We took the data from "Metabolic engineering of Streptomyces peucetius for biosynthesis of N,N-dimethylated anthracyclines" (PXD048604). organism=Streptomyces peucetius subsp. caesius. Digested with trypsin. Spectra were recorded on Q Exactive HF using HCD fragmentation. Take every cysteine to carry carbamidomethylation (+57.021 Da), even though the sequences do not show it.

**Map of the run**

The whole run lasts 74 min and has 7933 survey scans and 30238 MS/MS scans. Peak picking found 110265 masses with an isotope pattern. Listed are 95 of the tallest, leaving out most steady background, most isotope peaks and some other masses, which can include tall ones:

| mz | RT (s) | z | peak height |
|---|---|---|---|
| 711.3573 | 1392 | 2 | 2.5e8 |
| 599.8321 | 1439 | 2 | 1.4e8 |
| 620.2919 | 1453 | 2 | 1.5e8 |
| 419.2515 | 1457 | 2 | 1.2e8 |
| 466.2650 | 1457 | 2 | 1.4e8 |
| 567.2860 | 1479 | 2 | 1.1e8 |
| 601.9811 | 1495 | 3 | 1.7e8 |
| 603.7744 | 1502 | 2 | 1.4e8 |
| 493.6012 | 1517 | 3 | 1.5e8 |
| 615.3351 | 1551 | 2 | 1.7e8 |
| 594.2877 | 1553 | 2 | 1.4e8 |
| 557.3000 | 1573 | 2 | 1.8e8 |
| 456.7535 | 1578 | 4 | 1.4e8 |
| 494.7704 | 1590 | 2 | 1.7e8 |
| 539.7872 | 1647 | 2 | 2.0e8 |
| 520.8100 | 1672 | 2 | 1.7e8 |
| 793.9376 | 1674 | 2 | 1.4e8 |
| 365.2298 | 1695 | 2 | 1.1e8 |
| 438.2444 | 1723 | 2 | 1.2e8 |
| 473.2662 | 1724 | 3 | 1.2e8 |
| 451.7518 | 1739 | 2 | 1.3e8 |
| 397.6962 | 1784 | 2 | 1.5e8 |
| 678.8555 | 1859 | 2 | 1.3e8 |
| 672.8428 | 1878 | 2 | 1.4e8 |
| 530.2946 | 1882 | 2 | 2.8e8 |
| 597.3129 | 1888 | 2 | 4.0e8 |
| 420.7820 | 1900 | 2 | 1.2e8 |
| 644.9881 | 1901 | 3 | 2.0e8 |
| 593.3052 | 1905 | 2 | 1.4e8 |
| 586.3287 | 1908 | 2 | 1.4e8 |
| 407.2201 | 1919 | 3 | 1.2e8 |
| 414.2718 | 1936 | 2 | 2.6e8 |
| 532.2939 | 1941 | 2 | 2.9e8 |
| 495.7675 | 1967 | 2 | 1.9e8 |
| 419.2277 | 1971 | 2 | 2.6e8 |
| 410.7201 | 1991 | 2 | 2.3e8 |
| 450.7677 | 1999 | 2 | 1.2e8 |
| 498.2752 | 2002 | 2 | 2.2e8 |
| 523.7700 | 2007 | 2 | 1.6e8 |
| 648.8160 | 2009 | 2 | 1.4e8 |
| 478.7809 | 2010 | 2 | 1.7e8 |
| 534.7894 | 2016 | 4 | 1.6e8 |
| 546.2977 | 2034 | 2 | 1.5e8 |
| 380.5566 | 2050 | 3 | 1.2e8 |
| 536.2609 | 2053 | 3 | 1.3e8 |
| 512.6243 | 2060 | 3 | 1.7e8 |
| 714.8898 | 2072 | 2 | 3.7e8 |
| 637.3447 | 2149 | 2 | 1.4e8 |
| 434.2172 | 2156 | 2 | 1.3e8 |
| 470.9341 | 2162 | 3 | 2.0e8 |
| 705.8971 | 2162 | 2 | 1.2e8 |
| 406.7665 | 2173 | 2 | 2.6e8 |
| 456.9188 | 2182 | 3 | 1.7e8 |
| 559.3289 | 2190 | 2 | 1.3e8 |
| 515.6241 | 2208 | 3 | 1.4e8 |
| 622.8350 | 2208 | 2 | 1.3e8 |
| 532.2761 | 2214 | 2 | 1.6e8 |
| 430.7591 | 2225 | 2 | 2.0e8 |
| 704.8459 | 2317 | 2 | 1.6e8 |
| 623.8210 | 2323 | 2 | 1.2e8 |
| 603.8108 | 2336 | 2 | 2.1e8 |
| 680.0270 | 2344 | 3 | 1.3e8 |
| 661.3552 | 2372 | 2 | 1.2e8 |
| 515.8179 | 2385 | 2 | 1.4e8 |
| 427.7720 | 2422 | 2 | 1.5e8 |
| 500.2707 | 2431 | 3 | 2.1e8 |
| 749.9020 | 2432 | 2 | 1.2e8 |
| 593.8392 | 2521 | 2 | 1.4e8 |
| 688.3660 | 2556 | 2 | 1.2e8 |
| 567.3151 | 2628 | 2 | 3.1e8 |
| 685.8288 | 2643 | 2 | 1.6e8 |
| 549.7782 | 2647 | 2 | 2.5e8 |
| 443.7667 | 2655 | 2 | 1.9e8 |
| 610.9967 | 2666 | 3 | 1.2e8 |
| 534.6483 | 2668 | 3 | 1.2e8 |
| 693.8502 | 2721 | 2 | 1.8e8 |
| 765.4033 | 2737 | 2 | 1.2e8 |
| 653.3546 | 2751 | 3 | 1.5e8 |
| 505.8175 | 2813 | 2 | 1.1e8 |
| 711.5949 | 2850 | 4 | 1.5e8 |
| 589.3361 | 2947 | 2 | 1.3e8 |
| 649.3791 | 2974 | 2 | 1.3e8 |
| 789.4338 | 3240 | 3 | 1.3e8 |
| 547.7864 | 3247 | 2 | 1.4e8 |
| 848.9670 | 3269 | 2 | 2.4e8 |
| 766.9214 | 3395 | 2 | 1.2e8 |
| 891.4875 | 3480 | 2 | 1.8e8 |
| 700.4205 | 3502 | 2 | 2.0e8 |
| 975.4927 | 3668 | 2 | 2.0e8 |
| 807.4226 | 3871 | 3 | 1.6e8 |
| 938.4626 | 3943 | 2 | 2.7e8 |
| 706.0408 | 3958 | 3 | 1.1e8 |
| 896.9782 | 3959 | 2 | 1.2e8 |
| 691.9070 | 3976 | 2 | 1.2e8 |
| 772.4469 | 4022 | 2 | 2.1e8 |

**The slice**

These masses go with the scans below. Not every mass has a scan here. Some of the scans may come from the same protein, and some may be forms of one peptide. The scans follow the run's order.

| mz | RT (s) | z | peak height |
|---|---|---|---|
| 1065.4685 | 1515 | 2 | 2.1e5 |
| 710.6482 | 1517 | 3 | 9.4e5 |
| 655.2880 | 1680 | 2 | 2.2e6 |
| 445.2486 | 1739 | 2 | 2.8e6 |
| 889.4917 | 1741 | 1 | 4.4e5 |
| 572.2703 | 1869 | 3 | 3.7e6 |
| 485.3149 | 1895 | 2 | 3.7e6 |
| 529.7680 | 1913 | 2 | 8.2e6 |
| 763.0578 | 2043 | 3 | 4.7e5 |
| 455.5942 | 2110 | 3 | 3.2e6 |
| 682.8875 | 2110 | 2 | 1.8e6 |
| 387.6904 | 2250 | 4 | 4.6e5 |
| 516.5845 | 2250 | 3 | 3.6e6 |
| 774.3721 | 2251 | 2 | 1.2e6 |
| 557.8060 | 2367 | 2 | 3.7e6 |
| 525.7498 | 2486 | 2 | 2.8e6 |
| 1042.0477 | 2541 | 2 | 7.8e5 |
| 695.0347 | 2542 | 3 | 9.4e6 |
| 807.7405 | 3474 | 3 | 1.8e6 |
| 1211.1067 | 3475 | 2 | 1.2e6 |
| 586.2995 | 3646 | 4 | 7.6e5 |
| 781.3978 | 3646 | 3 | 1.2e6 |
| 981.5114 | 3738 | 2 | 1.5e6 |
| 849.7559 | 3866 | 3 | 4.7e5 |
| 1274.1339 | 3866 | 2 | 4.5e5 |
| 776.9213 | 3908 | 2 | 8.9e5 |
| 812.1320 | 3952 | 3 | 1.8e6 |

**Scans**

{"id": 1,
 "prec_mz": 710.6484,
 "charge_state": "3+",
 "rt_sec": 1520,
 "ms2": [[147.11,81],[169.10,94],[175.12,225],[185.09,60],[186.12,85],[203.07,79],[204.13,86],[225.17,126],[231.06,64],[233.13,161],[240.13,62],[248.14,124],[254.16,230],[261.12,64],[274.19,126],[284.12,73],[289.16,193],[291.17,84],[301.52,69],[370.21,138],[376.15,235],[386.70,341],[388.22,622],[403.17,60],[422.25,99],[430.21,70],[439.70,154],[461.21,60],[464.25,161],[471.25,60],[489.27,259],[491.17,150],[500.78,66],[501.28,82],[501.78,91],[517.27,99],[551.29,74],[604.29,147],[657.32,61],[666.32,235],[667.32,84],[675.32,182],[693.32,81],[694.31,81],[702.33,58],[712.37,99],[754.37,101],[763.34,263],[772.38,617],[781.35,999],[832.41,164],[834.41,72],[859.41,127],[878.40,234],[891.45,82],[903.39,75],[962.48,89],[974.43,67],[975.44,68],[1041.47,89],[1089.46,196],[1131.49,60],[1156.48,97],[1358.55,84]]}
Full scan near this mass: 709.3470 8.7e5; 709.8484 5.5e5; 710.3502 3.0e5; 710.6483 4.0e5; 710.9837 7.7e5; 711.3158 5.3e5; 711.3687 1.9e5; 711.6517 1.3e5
Peak labels:
y1 147.11
y2 204.13
y3 291.17
y4 388.22
y5 489.27
y6 604.29
y7 675.32
y8 772.38
y8²⁺ 386.70
y9 859.41
y9²⁺ 430.21
y10 974.43
y11 1089.46
b2 254.16
b4 422.25
b5 551.29
b6 666.32
b7 781.35
b8 878.40
b8²⁺ 439.70
b9 1041.47
b10 1156.48
b12 1358.55
y2-H2O 186.12
y4-H2O 370.21
y5-H2O 471.25
y7-H2O 657.32
y8-H2O 754.37
b7-H2O 763.34
internal PA 169.10
internal SP 185.09
internal DS 203.07
internal DD 231.06
internal PY-CO 233.13
internal PY 261.12
internal PAD 284.12
internal DPY 376.15
internal DDPY 491.17
Match: RPPAEDDPYDDSPADTPSGK
Probability correct: 0.99

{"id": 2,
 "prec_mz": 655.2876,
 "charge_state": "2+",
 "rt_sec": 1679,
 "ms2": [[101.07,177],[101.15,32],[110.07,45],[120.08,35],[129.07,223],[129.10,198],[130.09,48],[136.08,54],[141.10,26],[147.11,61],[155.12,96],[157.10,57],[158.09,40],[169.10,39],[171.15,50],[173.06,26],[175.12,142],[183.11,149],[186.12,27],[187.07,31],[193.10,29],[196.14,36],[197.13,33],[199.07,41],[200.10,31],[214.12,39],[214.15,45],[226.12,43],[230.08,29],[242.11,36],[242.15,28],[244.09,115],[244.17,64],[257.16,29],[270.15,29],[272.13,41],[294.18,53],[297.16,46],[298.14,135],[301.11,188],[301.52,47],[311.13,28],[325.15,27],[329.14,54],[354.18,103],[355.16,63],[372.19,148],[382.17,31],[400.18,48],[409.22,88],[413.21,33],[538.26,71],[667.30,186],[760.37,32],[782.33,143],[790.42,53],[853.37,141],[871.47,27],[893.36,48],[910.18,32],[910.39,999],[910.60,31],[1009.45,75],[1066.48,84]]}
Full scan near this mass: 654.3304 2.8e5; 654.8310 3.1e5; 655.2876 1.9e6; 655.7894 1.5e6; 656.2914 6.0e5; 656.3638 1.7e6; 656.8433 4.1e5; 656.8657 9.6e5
Peak labels:
y1 175.12
y4 538.26
y5 667.30
y6 782.33
y7 853.37
b2 169.10
y1-NH3 158.09
a2 141.10
imm. Y 136.08
Match: APAESADEAYER via the M+1 peak
Probability correct: 0.90

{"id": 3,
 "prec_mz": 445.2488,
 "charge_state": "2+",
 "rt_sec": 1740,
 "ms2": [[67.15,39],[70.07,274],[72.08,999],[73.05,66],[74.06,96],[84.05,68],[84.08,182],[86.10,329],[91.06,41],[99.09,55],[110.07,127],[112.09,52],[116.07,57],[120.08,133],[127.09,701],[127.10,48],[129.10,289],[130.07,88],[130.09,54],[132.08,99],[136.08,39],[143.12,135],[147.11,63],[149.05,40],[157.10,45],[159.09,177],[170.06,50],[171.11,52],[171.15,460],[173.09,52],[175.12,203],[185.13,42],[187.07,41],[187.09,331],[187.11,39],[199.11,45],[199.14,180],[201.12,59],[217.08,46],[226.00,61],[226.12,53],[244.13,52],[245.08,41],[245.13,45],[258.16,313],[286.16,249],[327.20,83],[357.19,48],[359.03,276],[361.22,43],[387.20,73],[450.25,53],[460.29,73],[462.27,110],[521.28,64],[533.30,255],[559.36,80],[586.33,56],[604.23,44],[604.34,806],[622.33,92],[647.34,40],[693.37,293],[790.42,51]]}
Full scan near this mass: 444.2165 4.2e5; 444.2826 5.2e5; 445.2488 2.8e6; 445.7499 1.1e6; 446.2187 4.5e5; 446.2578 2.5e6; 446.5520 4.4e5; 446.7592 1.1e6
Peak labels:
y1 175.12
y3 361.22
y4 462.27
y5 533.30
y6 604.34
y7 790.42
b2 286.16
b3 357.19
y2-NH3 245.13
y6-H2O 586.33
y7-NH3²⁺ 387.20
a2 258.16
internal AAT-H2O 226.12
internal AAT 244.13
imm. V 72.08
imm. T 74.06
imm. R-NH3 112.09
imm. W 159.09
Match: VWAATVSR
Probability correct: 0.99

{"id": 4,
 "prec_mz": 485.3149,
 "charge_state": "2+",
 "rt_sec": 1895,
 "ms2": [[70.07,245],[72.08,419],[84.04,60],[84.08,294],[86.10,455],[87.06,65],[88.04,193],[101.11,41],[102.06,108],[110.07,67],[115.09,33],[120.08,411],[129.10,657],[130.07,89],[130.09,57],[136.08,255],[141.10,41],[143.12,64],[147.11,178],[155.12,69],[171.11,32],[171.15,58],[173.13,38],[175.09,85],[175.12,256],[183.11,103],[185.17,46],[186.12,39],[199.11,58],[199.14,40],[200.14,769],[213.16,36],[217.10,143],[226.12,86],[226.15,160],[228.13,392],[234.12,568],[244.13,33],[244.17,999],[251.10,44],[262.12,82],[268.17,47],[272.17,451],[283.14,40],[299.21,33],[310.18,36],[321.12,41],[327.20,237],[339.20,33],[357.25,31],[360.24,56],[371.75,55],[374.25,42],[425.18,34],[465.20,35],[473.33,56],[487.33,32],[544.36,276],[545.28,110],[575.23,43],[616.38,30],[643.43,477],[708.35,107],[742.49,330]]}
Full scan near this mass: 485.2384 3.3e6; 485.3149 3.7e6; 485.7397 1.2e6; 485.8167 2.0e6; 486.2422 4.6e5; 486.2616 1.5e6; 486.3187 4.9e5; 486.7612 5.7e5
Peak labels:
y1 175.12
y3 360.24
y5 544.36
y6 643.43
y7 742.49
y7²⁺ 371.75
b2 228.13
b3 327.20
b3-NH3 310.18
a1 87.06
a2 200.14
a3 299.21
imm. V 72.08
imm. K-NH3 84.08
imm. L/I 86.10
imm. K 101.11
Match: NLVVAIGKR
Probability correct: 0.99

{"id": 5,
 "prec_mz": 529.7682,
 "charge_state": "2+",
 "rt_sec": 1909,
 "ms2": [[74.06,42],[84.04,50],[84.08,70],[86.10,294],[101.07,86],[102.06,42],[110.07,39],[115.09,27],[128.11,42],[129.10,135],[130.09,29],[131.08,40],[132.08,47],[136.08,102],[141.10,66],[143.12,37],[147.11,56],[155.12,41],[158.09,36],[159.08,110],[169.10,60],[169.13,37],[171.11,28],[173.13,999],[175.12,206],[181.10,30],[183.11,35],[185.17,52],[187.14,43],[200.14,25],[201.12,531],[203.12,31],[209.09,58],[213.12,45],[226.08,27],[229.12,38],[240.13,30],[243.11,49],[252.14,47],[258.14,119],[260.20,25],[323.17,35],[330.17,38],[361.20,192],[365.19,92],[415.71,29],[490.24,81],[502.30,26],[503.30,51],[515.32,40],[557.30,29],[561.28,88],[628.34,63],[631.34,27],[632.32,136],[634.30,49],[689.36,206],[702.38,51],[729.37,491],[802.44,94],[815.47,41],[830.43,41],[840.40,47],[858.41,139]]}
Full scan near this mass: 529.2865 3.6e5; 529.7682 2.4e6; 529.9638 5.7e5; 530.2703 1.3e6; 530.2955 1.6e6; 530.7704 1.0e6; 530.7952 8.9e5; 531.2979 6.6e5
Peak labels:
y1 175.12
y2 361.20
y3 490.24
y4 561.28
y5 632.32
y6 729.37
y6²⁺ 365.19
y7 858.41
b2 201.12
b3 330.17
y1-NH3 158.09
y7-H2O 840.40
b2-H2O 183.11
a1 74.06
a2 173.13
internal PA-CO 141.10
internal PA 169.10
internal VE 229.12
internal PAA 240.13
imm. E-H2O 84.04
imm. E 102.06
Match: TVEPAAEWR
Probability correct: 0.99
Probable co-eluting peptide: SAVIGEAGSLR [z=2] - b2 159.08, b3 258.14, y5 503.30, y7 689.36, y8 802.44

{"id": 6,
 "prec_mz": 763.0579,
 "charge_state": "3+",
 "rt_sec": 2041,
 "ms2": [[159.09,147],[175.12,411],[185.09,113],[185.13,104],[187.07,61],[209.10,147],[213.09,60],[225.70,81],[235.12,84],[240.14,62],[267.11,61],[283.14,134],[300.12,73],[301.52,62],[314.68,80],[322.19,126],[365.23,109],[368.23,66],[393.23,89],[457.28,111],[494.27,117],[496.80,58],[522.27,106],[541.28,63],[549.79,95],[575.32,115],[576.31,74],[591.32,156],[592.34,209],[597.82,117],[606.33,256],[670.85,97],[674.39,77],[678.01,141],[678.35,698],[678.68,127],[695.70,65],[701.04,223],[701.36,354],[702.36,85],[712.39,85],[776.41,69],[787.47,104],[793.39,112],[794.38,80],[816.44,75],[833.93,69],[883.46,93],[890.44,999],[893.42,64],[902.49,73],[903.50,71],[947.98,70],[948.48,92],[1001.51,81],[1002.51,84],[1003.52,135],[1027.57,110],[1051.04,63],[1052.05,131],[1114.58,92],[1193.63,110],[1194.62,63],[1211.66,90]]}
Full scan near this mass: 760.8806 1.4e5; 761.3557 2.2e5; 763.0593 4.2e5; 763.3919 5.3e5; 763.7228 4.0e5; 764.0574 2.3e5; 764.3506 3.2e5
Peak labels:
y1 175.12
y4 494.27
y5 591.32
y6 678.35
y7 793.39
y8 890.44
y9 1003.52
y19²⁺ 1051.04
y19³⁺ 701.04
b2 187.07
b9 1002.51
b10-H2O²⁺ 541.28
internal PGQ 283.14
internal DPS 300.12
Match: ADPSSYRPKPGQIPDSPGVYR
Probability correct: 0.90
Source protein: UvrABC system protein C (uvrC, A0ABY6I6B0)
Probable co-eluting peptide: LAAHEVDEKTGPHDLVTIADR [z=3] - b2 185.13, b4 393.23, b5 522.27, y5 575.32, y6 674.39, y7 787.47, y8 902.49, y11 1193.63

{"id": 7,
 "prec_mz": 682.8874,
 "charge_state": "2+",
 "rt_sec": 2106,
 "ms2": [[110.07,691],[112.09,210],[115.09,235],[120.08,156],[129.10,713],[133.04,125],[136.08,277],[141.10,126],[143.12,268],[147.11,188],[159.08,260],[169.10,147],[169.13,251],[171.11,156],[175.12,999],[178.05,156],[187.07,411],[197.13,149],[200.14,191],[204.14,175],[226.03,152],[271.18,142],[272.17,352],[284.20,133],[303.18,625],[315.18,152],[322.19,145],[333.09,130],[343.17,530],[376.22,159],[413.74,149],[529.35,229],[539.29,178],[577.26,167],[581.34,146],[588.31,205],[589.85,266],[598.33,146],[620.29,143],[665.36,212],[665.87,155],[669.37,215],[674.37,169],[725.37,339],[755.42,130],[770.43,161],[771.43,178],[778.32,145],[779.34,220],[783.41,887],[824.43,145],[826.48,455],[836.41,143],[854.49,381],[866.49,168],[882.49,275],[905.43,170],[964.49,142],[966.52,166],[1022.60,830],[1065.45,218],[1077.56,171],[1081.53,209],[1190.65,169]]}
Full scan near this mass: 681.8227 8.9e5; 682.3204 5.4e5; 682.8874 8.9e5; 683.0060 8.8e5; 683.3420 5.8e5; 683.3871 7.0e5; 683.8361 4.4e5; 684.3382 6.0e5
Peak labels:
y1 175.12
y4 529.35
y7 826.48
y7²⁺ 413.74
y9 1022.60
y10²⁺ 589.85
b2 187.07
b3 343.17
b5 539.29
b8 836.41
b9 964.49
b10 1077.56
b11 1190.65
y2-NH3 271.18
y10-NH3²⁺ 581.34
a2 159.08
a3 315.18
p-NH3²⁺ 674.37
imm. R-NH3 112.09
Match: GERPVPAEQLLR
Probability correct: 0.99

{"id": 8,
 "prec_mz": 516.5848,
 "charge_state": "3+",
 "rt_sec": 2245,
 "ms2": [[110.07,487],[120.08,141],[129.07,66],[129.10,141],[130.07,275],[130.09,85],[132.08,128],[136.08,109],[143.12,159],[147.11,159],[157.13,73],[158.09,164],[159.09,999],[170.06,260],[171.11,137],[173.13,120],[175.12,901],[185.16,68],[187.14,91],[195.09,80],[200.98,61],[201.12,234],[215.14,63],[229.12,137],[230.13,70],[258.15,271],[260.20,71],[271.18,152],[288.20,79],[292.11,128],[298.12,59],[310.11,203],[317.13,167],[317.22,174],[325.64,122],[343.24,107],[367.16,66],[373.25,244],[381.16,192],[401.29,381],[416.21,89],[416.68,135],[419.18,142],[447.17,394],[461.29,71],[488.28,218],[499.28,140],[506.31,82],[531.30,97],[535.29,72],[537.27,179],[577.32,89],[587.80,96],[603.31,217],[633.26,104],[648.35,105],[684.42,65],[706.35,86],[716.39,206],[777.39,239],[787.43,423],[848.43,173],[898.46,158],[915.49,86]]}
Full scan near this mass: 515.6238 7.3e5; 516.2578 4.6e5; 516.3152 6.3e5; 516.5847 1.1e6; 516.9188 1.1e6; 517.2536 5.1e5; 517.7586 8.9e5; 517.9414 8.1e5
Peak labels:
y1 175.12
y3 373.25
y4 488.28
y5 603.31
y6 716.39
y7 787.43
y8 915.49
b2 195.09
b3 310.11
b4 447.17
b5 633.26
b5²⁺ 317.13
b6²⁺ 381.16
b7²⁺ 416.68
y1-NH3 158.09
y8-NH3 898.46
b3-H2O 292.11
a4 419.18
internal LD-CO 201.12
internal LD 229.12
imm. H 110.07
imm. W 159.09
Match: HGDHWQALDDVVR
Probability correct: 0.99

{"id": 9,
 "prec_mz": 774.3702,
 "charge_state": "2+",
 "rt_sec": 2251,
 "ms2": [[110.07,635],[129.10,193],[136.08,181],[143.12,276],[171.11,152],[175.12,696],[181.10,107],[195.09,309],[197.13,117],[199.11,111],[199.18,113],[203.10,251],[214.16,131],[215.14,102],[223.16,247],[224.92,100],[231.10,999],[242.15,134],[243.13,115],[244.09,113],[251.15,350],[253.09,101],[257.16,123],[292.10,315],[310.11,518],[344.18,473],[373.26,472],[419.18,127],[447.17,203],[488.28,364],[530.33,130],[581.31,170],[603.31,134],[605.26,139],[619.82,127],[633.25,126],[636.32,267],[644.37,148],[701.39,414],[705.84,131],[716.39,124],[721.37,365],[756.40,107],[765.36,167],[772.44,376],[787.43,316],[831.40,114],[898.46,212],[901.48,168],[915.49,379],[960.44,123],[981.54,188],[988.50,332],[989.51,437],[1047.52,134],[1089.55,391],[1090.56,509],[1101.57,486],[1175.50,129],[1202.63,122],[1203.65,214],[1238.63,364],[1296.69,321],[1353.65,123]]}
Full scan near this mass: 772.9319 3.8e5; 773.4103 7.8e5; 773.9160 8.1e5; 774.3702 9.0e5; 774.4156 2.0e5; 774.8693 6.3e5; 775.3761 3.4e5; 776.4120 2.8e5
The same neutral mass as scan 8, at another charge and at about the same time. Recurring here: that scan's b5, y1, y3, y4, y5, y6, y7 and y8.
Peak labels:
y1 175.12
y3 373.26
y4 488.28
y5 603.31
y6 716.39
y7 787.43
y8 915.49
y9 1101.57
y10 1238.63
y10²⁺ 619.82
y11 1353.65
y12²⁺ 705.84
b2 195.09
b3 310.11
b4 447.17
b5 633.25
b10 1175.50
y2-NH3 257.16
y8-NH3 898.46
b3-H2O 292.10
a4 419.18
p-H2O²⁺ 765.36
internal DH 253.09
imm. H 110.07
Match: HGDHWQALDDVVR
Probability correct: 0.99

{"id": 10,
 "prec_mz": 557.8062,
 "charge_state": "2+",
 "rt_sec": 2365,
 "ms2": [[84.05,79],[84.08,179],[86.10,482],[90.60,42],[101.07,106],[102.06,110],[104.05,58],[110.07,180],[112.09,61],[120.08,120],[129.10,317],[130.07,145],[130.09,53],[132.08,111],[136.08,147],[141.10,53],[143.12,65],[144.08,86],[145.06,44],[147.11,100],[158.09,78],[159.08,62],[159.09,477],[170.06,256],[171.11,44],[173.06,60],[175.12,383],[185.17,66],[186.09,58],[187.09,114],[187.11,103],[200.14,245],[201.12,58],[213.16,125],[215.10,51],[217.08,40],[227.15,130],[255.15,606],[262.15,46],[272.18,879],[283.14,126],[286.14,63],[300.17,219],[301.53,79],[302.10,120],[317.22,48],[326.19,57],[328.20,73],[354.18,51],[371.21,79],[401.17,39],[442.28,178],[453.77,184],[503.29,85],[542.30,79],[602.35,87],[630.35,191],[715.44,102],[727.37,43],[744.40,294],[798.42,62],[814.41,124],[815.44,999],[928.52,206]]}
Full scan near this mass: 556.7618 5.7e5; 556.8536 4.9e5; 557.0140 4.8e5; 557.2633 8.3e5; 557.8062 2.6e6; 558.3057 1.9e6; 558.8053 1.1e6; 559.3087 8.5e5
Peak labels:
y1 175.12
y2 262.15
y6 630.35
y7 744.40
y8 815.44
y9 928.52
b2 300.17
b3 371.21
y1-NH3 158.09
y5-NH3 542.30
y7-NH3 727.37
y8-NH3 798.42
a2 272.18
internal AN 186.09
internal LS 201.12
internal ANAP 354.18
imm. L/I 86.10
imm. R-NH3 112.09
imm. W 159.09
Match: WLANAPLSSR
Probability correct: 0.99

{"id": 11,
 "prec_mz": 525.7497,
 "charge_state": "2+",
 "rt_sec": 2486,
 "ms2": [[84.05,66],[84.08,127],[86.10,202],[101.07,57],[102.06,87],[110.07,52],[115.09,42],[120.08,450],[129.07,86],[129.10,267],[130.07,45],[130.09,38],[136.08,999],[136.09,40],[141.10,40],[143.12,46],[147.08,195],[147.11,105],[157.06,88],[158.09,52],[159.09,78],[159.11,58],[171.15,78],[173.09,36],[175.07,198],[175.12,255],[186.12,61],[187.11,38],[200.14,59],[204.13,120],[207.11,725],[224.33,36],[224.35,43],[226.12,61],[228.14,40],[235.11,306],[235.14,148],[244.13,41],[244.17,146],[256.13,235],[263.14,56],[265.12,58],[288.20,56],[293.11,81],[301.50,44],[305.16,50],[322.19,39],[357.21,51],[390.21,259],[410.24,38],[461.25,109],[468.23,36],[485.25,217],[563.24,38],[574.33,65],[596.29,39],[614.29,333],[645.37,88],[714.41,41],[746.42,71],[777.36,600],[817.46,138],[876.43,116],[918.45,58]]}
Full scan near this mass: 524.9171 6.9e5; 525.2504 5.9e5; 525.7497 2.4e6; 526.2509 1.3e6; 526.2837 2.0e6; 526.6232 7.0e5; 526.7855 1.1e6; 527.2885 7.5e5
Peak labels:
y1 175.12
y2 322.19
y3 485.25
y4 614.29
y5 777.36
y6 876.43
b2 175.07
y1-NH3 158.09
y2-NH3 305.16
y3-NH3 468.23
y4-H2O 596.29
b2-H2O 157.06
b3-H2O 256.13
a2 147.08
internal SV-CO 159.11
internal SV 187.11
internal VY-CO 235.14
internal VY 263.14
internal YE-CO 265.12
internal YE 293.11
imm. E-H2O 84.05
imm. E 102.06
imm. F 120.08
imm. Y 136.08
Match: SSVYEYFR
Probability correct: 0.99
Source protein: TetR/AcrR family transcriptional regulator (OGH68_26610, A0ABY6II35)

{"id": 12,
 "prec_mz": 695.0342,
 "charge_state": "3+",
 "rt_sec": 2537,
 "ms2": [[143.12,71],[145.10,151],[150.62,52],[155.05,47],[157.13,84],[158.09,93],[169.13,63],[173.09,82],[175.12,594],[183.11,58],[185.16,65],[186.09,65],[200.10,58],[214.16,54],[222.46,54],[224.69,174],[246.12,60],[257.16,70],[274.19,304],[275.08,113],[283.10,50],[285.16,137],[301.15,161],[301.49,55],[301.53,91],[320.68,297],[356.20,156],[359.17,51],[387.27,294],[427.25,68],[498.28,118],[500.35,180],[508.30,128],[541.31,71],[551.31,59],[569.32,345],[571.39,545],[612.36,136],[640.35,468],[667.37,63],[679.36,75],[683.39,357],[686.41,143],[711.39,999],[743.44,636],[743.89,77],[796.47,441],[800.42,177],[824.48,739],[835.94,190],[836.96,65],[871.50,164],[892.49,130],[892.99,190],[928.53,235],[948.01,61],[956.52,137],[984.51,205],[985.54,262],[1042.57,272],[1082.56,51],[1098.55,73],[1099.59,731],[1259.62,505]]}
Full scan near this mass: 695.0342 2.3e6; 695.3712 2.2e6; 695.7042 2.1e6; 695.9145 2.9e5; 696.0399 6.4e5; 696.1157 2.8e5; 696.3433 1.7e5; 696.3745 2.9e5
Peak labels:
y1 175.12
y2 274.19
y3 387.27
y4 500.35
y5 571.39
y6 686.41
y7 743.44
y8 871.50
y9 928.53
y10 985.54
y11 1042.57
y12 1099.59
y13 1259.62
b6 498.28
b7 569.32
b7²⁺ 285.16
b8 640.35
b8²⁺ 320.68
b9 711.39
b9²⁺ 356.20
b10 824.48
b11 984.51
b13 1098.55
y1-NH3 158.09
y2-NH3 257.16
y8-H2O²⁺ 427.25
y12-NH3 1082.56
b7-H2O 551.31
a8 612.36
a10 796.47
a11 956.52
internal GQ 186.09
internal GAA 200.10
internal CGG 275.08
Match: RGGGIGAAALCGGGGQGDALIVR
Probability correct: 0.99

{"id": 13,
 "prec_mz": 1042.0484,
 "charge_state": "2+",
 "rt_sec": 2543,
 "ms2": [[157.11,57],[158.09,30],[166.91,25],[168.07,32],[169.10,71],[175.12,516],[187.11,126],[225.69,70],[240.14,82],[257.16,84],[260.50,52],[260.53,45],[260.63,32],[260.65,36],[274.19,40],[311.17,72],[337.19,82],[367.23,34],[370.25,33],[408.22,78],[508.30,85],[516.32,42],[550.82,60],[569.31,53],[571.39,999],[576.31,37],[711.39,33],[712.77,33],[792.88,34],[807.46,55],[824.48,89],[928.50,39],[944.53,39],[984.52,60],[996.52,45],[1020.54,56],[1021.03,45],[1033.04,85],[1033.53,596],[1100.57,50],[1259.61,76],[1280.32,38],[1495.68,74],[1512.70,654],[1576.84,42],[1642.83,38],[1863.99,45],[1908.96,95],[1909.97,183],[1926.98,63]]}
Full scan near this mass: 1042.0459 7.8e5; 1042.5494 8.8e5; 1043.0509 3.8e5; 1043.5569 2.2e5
Same neutral mass as scan 12, at another charge and at about the same time. The peaks in common include that scan's b7, b9, b10, b11, y1, y2, y5 and y13.
Peak labels:
y1 175.12
y2 274.19
y5 571.39
y13 1259.61
y18 1642.83
y22 1926.98
b7 569.31
b9 711.39
b10 824.48
b11 984.52
b18 1512.70
b22 1908.96
y1-H2O 157.11
y1-NH3 158.09
y2-NH3 257.16
y3-NH3 370.25
y22-NH3 1909.97
b18-NH3 1495.68
p-H2O²⁺ 1033.04
p-NH3²⁺ 1033.53
Match: RGGGIGAAALCGGGGQGDALIVR
Probability correct: 0.90

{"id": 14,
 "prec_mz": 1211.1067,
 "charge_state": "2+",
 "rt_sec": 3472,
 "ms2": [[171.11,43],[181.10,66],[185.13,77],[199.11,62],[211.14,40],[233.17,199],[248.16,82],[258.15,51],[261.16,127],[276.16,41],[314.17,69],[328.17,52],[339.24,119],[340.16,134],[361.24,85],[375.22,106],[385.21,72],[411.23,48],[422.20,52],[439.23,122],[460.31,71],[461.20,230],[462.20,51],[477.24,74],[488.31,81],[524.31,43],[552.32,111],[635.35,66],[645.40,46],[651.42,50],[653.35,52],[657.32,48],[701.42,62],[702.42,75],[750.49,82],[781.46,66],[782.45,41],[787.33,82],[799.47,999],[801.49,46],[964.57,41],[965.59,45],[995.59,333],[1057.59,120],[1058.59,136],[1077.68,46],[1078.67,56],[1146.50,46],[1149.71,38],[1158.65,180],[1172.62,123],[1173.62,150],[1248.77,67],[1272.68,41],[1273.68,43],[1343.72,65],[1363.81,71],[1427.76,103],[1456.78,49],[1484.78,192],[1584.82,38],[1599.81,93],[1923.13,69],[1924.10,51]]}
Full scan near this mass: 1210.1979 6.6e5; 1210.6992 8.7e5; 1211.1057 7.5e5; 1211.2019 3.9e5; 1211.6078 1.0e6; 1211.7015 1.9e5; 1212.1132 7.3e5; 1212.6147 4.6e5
Peak labels:
y2 248.16
y3 361.24
y4 460.31
y6 645.40
y7 702.42
y8 799.47
y10 995.59
y11 1158.65
y12 1273.68
y14 1427.76
y15 1484.78
y16 1599.81
b2 261.16
b4 477.24
y8-H2O 781.46
y8-NH3 782.45
b6-H2O 657.32
a2 233.17
internal PT-CO 171.11
internal PT-H2O 181.10
internal PT 199.11
internal PGGQ 340.16
internal PGGQV 439.23
internal DPTF 461.20
internal PGGQVL 552.32
Match: FLTDPTFDGPGDYPVPGGQVLTK
Probability correct: 0.99

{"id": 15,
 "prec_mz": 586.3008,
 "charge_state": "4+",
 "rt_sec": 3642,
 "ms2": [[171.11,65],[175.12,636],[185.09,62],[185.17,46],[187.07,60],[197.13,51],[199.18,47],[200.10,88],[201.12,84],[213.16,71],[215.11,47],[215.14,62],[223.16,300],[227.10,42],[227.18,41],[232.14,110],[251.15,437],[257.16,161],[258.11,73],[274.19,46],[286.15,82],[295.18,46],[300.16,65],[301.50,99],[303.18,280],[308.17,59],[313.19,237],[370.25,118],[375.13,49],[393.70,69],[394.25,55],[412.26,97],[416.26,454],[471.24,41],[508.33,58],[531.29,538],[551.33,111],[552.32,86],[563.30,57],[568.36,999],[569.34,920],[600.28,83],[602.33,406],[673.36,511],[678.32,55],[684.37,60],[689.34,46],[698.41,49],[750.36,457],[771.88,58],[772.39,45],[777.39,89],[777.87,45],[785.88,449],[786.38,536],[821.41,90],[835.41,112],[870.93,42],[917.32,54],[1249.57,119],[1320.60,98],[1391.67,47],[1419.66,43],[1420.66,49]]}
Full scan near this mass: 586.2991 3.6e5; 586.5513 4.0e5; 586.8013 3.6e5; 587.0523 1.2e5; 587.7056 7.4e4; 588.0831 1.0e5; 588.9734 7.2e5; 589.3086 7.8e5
Peak labels:
y1 175.12
y2 232.14
y3 303.18
y4 416.26
y5 531.29
y6 602.33
y7 673.36
b2 251.15
b3 308.17
b4 471.24
b5 600.28
b13²⁺ 750.36
b14²⁺ 785.88
b15²⁺ 835.41
b16²⁺ 870.93
y2-NH3 215.11
y3-NH3 286.15
a2 223.16
internal LG 171.11
internal DA 187.07
internal AAD 258.11
internal EAV 300.16
internal AVAA 313.19
b14²⁺ isotope 786.38
Match: HLGYESEAVRIEDAVAADLAGR
Probability correct: 0.99

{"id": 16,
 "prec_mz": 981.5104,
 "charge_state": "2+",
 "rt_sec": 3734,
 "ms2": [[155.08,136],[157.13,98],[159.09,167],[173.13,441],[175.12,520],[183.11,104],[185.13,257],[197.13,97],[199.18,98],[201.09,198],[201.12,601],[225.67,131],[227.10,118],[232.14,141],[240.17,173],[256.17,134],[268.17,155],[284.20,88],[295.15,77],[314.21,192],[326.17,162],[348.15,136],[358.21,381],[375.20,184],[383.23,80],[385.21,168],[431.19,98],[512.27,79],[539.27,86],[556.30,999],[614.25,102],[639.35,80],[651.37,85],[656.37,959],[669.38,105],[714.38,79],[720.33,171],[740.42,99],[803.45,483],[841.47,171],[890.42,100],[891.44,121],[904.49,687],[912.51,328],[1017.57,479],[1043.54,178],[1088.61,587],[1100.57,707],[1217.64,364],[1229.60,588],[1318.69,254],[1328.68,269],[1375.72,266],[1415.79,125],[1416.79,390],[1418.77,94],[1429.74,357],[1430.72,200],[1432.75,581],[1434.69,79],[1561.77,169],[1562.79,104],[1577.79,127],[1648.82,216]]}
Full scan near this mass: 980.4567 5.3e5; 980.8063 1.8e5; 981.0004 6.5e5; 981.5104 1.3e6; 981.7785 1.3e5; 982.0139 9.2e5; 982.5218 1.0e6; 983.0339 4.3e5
Peak labels:
y1 175.12
y3 375.20
y6 656.37
y7 803.45
y8 904.49
y9 1017.57
y10 1088.61
y11 1217.64
y12 1318.69
y13 1375.72
y14 1432.75
y15 1561.77
y16 1648.82
b2 201.12
b3 314.21
y6-NH3 639.35
b2-H2O 183.11
b4-H2O 383.23
b5-H2O 512.27
a2 173.13
internal AL-CO 157.13
internal AL 185.13
internal EA 201.09
internal ALA 256.17
internal ALAE 385.21
Match: SLLSEGGTEALTFPALAER
Probability correct: 0.99
Source protein: TetR/AcrR family transcriptional regulator (OGH68_26610, A0ABY6II35)

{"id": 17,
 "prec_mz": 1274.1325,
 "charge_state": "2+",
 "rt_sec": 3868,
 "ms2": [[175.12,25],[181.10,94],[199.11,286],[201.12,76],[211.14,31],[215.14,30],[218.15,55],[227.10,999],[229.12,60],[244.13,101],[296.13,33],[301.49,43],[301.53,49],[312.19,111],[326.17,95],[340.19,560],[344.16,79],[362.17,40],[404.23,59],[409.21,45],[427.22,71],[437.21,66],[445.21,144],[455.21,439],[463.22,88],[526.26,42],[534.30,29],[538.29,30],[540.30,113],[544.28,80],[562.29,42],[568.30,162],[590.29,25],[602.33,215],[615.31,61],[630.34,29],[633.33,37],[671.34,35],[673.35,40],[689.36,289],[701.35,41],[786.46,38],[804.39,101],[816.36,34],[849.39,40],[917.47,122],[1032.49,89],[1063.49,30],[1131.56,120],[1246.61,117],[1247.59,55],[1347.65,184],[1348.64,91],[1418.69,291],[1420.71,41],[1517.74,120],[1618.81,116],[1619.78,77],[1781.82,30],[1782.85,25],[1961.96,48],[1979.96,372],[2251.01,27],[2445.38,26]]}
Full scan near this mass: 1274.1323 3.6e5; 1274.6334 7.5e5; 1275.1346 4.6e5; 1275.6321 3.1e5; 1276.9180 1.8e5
Peak labels:
y2 218.15
y3 404.23
y5 602.33
y6 689.36
y7 804.39
y8 917.47
y9 1032.49
y10 1131.56
y11 1246.61
y12 1347.65
y13 1418.69
y14 1517.74
y15 1618.81
y18 1979.96
b2 229.12
b3 326.17
b4 455.21
b5 568.30
y6-H2O 671.34
y18-H2O 1961.96
b4-H2O 437.21
a2 201.12
a4 427.22
a5 540.30
internal PT-H2O 181.10
internal PT 199.11
internal LP 211.14
internal PE 227.10
internal LPT 312.19
internal LPE 340.19
internal PTY-H2O 344.16
internal PTY 362.17
internal PTYT 463.22
internal PELPT 538.29
internal PTYTV 562.29
internal PTYTVA 633.33
internal PELPTY 701.35
Match: DLPELPTYTVATDVDIDSPTWAK
Probability correct: 0.99

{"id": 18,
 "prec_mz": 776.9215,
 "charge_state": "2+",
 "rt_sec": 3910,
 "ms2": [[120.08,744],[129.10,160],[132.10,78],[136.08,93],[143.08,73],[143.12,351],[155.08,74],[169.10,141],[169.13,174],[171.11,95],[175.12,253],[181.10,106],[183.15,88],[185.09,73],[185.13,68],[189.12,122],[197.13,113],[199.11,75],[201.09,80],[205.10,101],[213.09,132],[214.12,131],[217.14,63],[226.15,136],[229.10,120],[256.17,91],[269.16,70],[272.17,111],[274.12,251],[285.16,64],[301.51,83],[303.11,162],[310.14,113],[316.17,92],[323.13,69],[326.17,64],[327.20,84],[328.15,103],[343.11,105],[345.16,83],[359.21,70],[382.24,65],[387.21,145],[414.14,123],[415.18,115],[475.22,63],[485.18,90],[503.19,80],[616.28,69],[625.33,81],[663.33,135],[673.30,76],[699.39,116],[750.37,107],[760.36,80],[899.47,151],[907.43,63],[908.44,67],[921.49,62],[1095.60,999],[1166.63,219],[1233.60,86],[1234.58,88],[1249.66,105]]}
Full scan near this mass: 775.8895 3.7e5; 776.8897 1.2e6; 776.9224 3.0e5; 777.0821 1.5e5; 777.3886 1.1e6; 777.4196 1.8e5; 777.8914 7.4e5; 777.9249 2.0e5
Peak labels:
y1 175.12
y2 272.17
y5 699.39
y7 899.47
y9 1095.60
y10 1166.63
b2 143.08
b3 274.12
b4 387.21
a4 359.21
internal AML 316.17
Match: AAMLAPVAEWLQPR
Probability correct: 0.99

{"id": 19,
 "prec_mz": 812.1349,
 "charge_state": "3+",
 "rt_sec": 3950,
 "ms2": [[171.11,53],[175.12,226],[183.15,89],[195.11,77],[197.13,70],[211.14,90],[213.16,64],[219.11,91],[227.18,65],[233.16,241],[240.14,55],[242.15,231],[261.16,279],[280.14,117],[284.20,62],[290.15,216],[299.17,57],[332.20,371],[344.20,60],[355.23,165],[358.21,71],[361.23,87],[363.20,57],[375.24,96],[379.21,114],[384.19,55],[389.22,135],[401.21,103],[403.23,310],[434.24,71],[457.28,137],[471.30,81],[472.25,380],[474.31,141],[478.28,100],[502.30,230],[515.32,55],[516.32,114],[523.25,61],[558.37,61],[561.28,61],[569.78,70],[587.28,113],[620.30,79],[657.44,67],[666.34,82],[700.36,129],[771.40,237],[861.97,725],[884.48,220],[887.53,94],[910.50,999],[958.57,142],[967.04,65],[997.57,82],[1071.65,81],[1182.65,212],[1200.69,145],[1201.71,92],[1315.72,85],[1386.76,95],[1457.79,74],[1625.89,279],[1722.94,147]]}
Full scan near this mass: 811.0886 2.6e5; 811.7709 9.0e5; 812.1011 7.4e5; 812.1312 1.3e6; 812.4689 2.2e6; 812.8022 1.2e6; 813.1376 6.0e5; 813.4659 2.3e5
Peak labels:
y1 175.12
y5 558.37
y6 657.44
y8 887.53
y9 958.57
y10 1071.65
y11 1200.69
y12 1315.72
y13 1386.76
y14 1457.79
y16 1625.89
y17 1722.94
y17²⁺ 861.97
y18²⁺ 910.50
y19²⁺ 967.04
b2 261.16
b3 332.20
b4 403.23
b5 502.30
a2 233.16
a4 375.24
a5 474.31
internal AV 171.11
internal LP-CO 183.15
internal PP 195.11
internal LP 211.14
internal VL 213.16
internal FA 219.11
internal PAA 240.14
internal AAV 242.15
internal AVL 284.20
internal FAA 290.15
internal AAVL 355.23
internal PPPA 363.20
internal FAAV 389.22
internal PPPAA 434.24
internal PPAAAD 523.25
Match: LFAAVLPPPAAADELATEVAALKR
Probability correct: 0.90

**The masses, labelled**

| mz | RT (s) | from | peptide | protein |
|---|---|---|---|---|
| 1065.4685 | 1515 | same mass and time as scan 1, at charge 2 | RPPAEDDPYDDSPADTPSGK | - |
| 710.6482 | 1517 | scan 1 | RPPAEDDPYDDSPADTPSGK | - |
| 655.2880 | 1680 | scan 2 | APAESADEAYER via the M+1 peak | - |
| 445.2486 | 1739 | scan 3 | VWAATVSR | - |
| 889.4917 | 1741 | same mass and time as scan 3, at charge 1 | VWAATVSR | - |
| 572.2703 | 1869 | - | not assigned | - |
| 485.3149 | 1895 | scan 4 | NLVVAIGKR | - |
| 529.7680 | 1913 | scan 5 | TVEPAAEWR | - |
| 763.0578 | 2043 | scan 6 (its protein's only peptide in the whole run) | ADPSSYRPKPGQIPDSPGVYR | uvrC (rests on one peptide) |
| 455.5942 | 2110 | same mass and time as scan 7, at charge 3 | GERPVPAEQLLR | - |
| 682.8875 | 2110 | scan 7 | GERPVPAEQLLR | - |
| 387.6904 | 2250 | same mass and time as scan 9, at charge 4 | HGDHWQALDDVVR | - |
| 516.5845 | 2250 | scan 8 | HGDHWQALDDVVR | - |
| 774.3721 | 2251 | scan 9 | HGDHWQALDDVVR | - |
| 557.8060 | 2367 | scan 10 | WLANAPLSSR | - |
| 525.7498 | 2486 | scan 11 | SSVYEYFR | TetR/AcrR family transcriptional regulator (A0ABY6II35) |
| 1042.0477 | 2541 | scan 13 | RGGGIGAAALCGGGGQGDALIVR | - |
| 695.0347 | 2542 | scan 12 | RGGGIGAAALCGGGGQGDALIVR | - |
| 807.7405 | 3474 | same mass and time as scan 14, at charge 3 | FLTDPTFDGPGDYPVPGGQVLTK | - |
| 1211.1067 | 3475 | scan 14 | FLTDPTFDGPGDYPVPGGQVLTK | - |
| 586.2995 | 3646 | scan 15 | HLGYESEAVRIEDAVAADLAGR | - |
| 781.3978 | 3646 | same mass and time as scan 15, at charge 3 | HLGYESEAVRIEDAVAADLAGR | - |
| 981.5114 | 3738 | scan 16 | SLLSEGGTEALTFPALAER | TetR/AcrR family transcriptional regulator (A0ABY6II35) |
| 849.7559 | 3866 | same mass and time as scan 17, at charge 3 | DLPELPTYTVATDVDIDSPTWAK | - |
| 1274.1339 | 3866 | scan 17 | DLPELPTYTVATDVDIDSPTWAK | - |
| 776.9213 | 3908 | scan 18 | AAMLAPVAEWLQPR | - |
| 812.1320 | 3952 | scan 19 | LFAAVLPPPAAADELATEVAALKR | - |

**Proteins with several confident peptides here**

- Scans 11 and 16: 2 peptides of TetR/AcrR family transcriptional regulator (OGH68_26610, A0ABY6II35). These scans cover residues 18-36 and 42-49 of its 188 residues.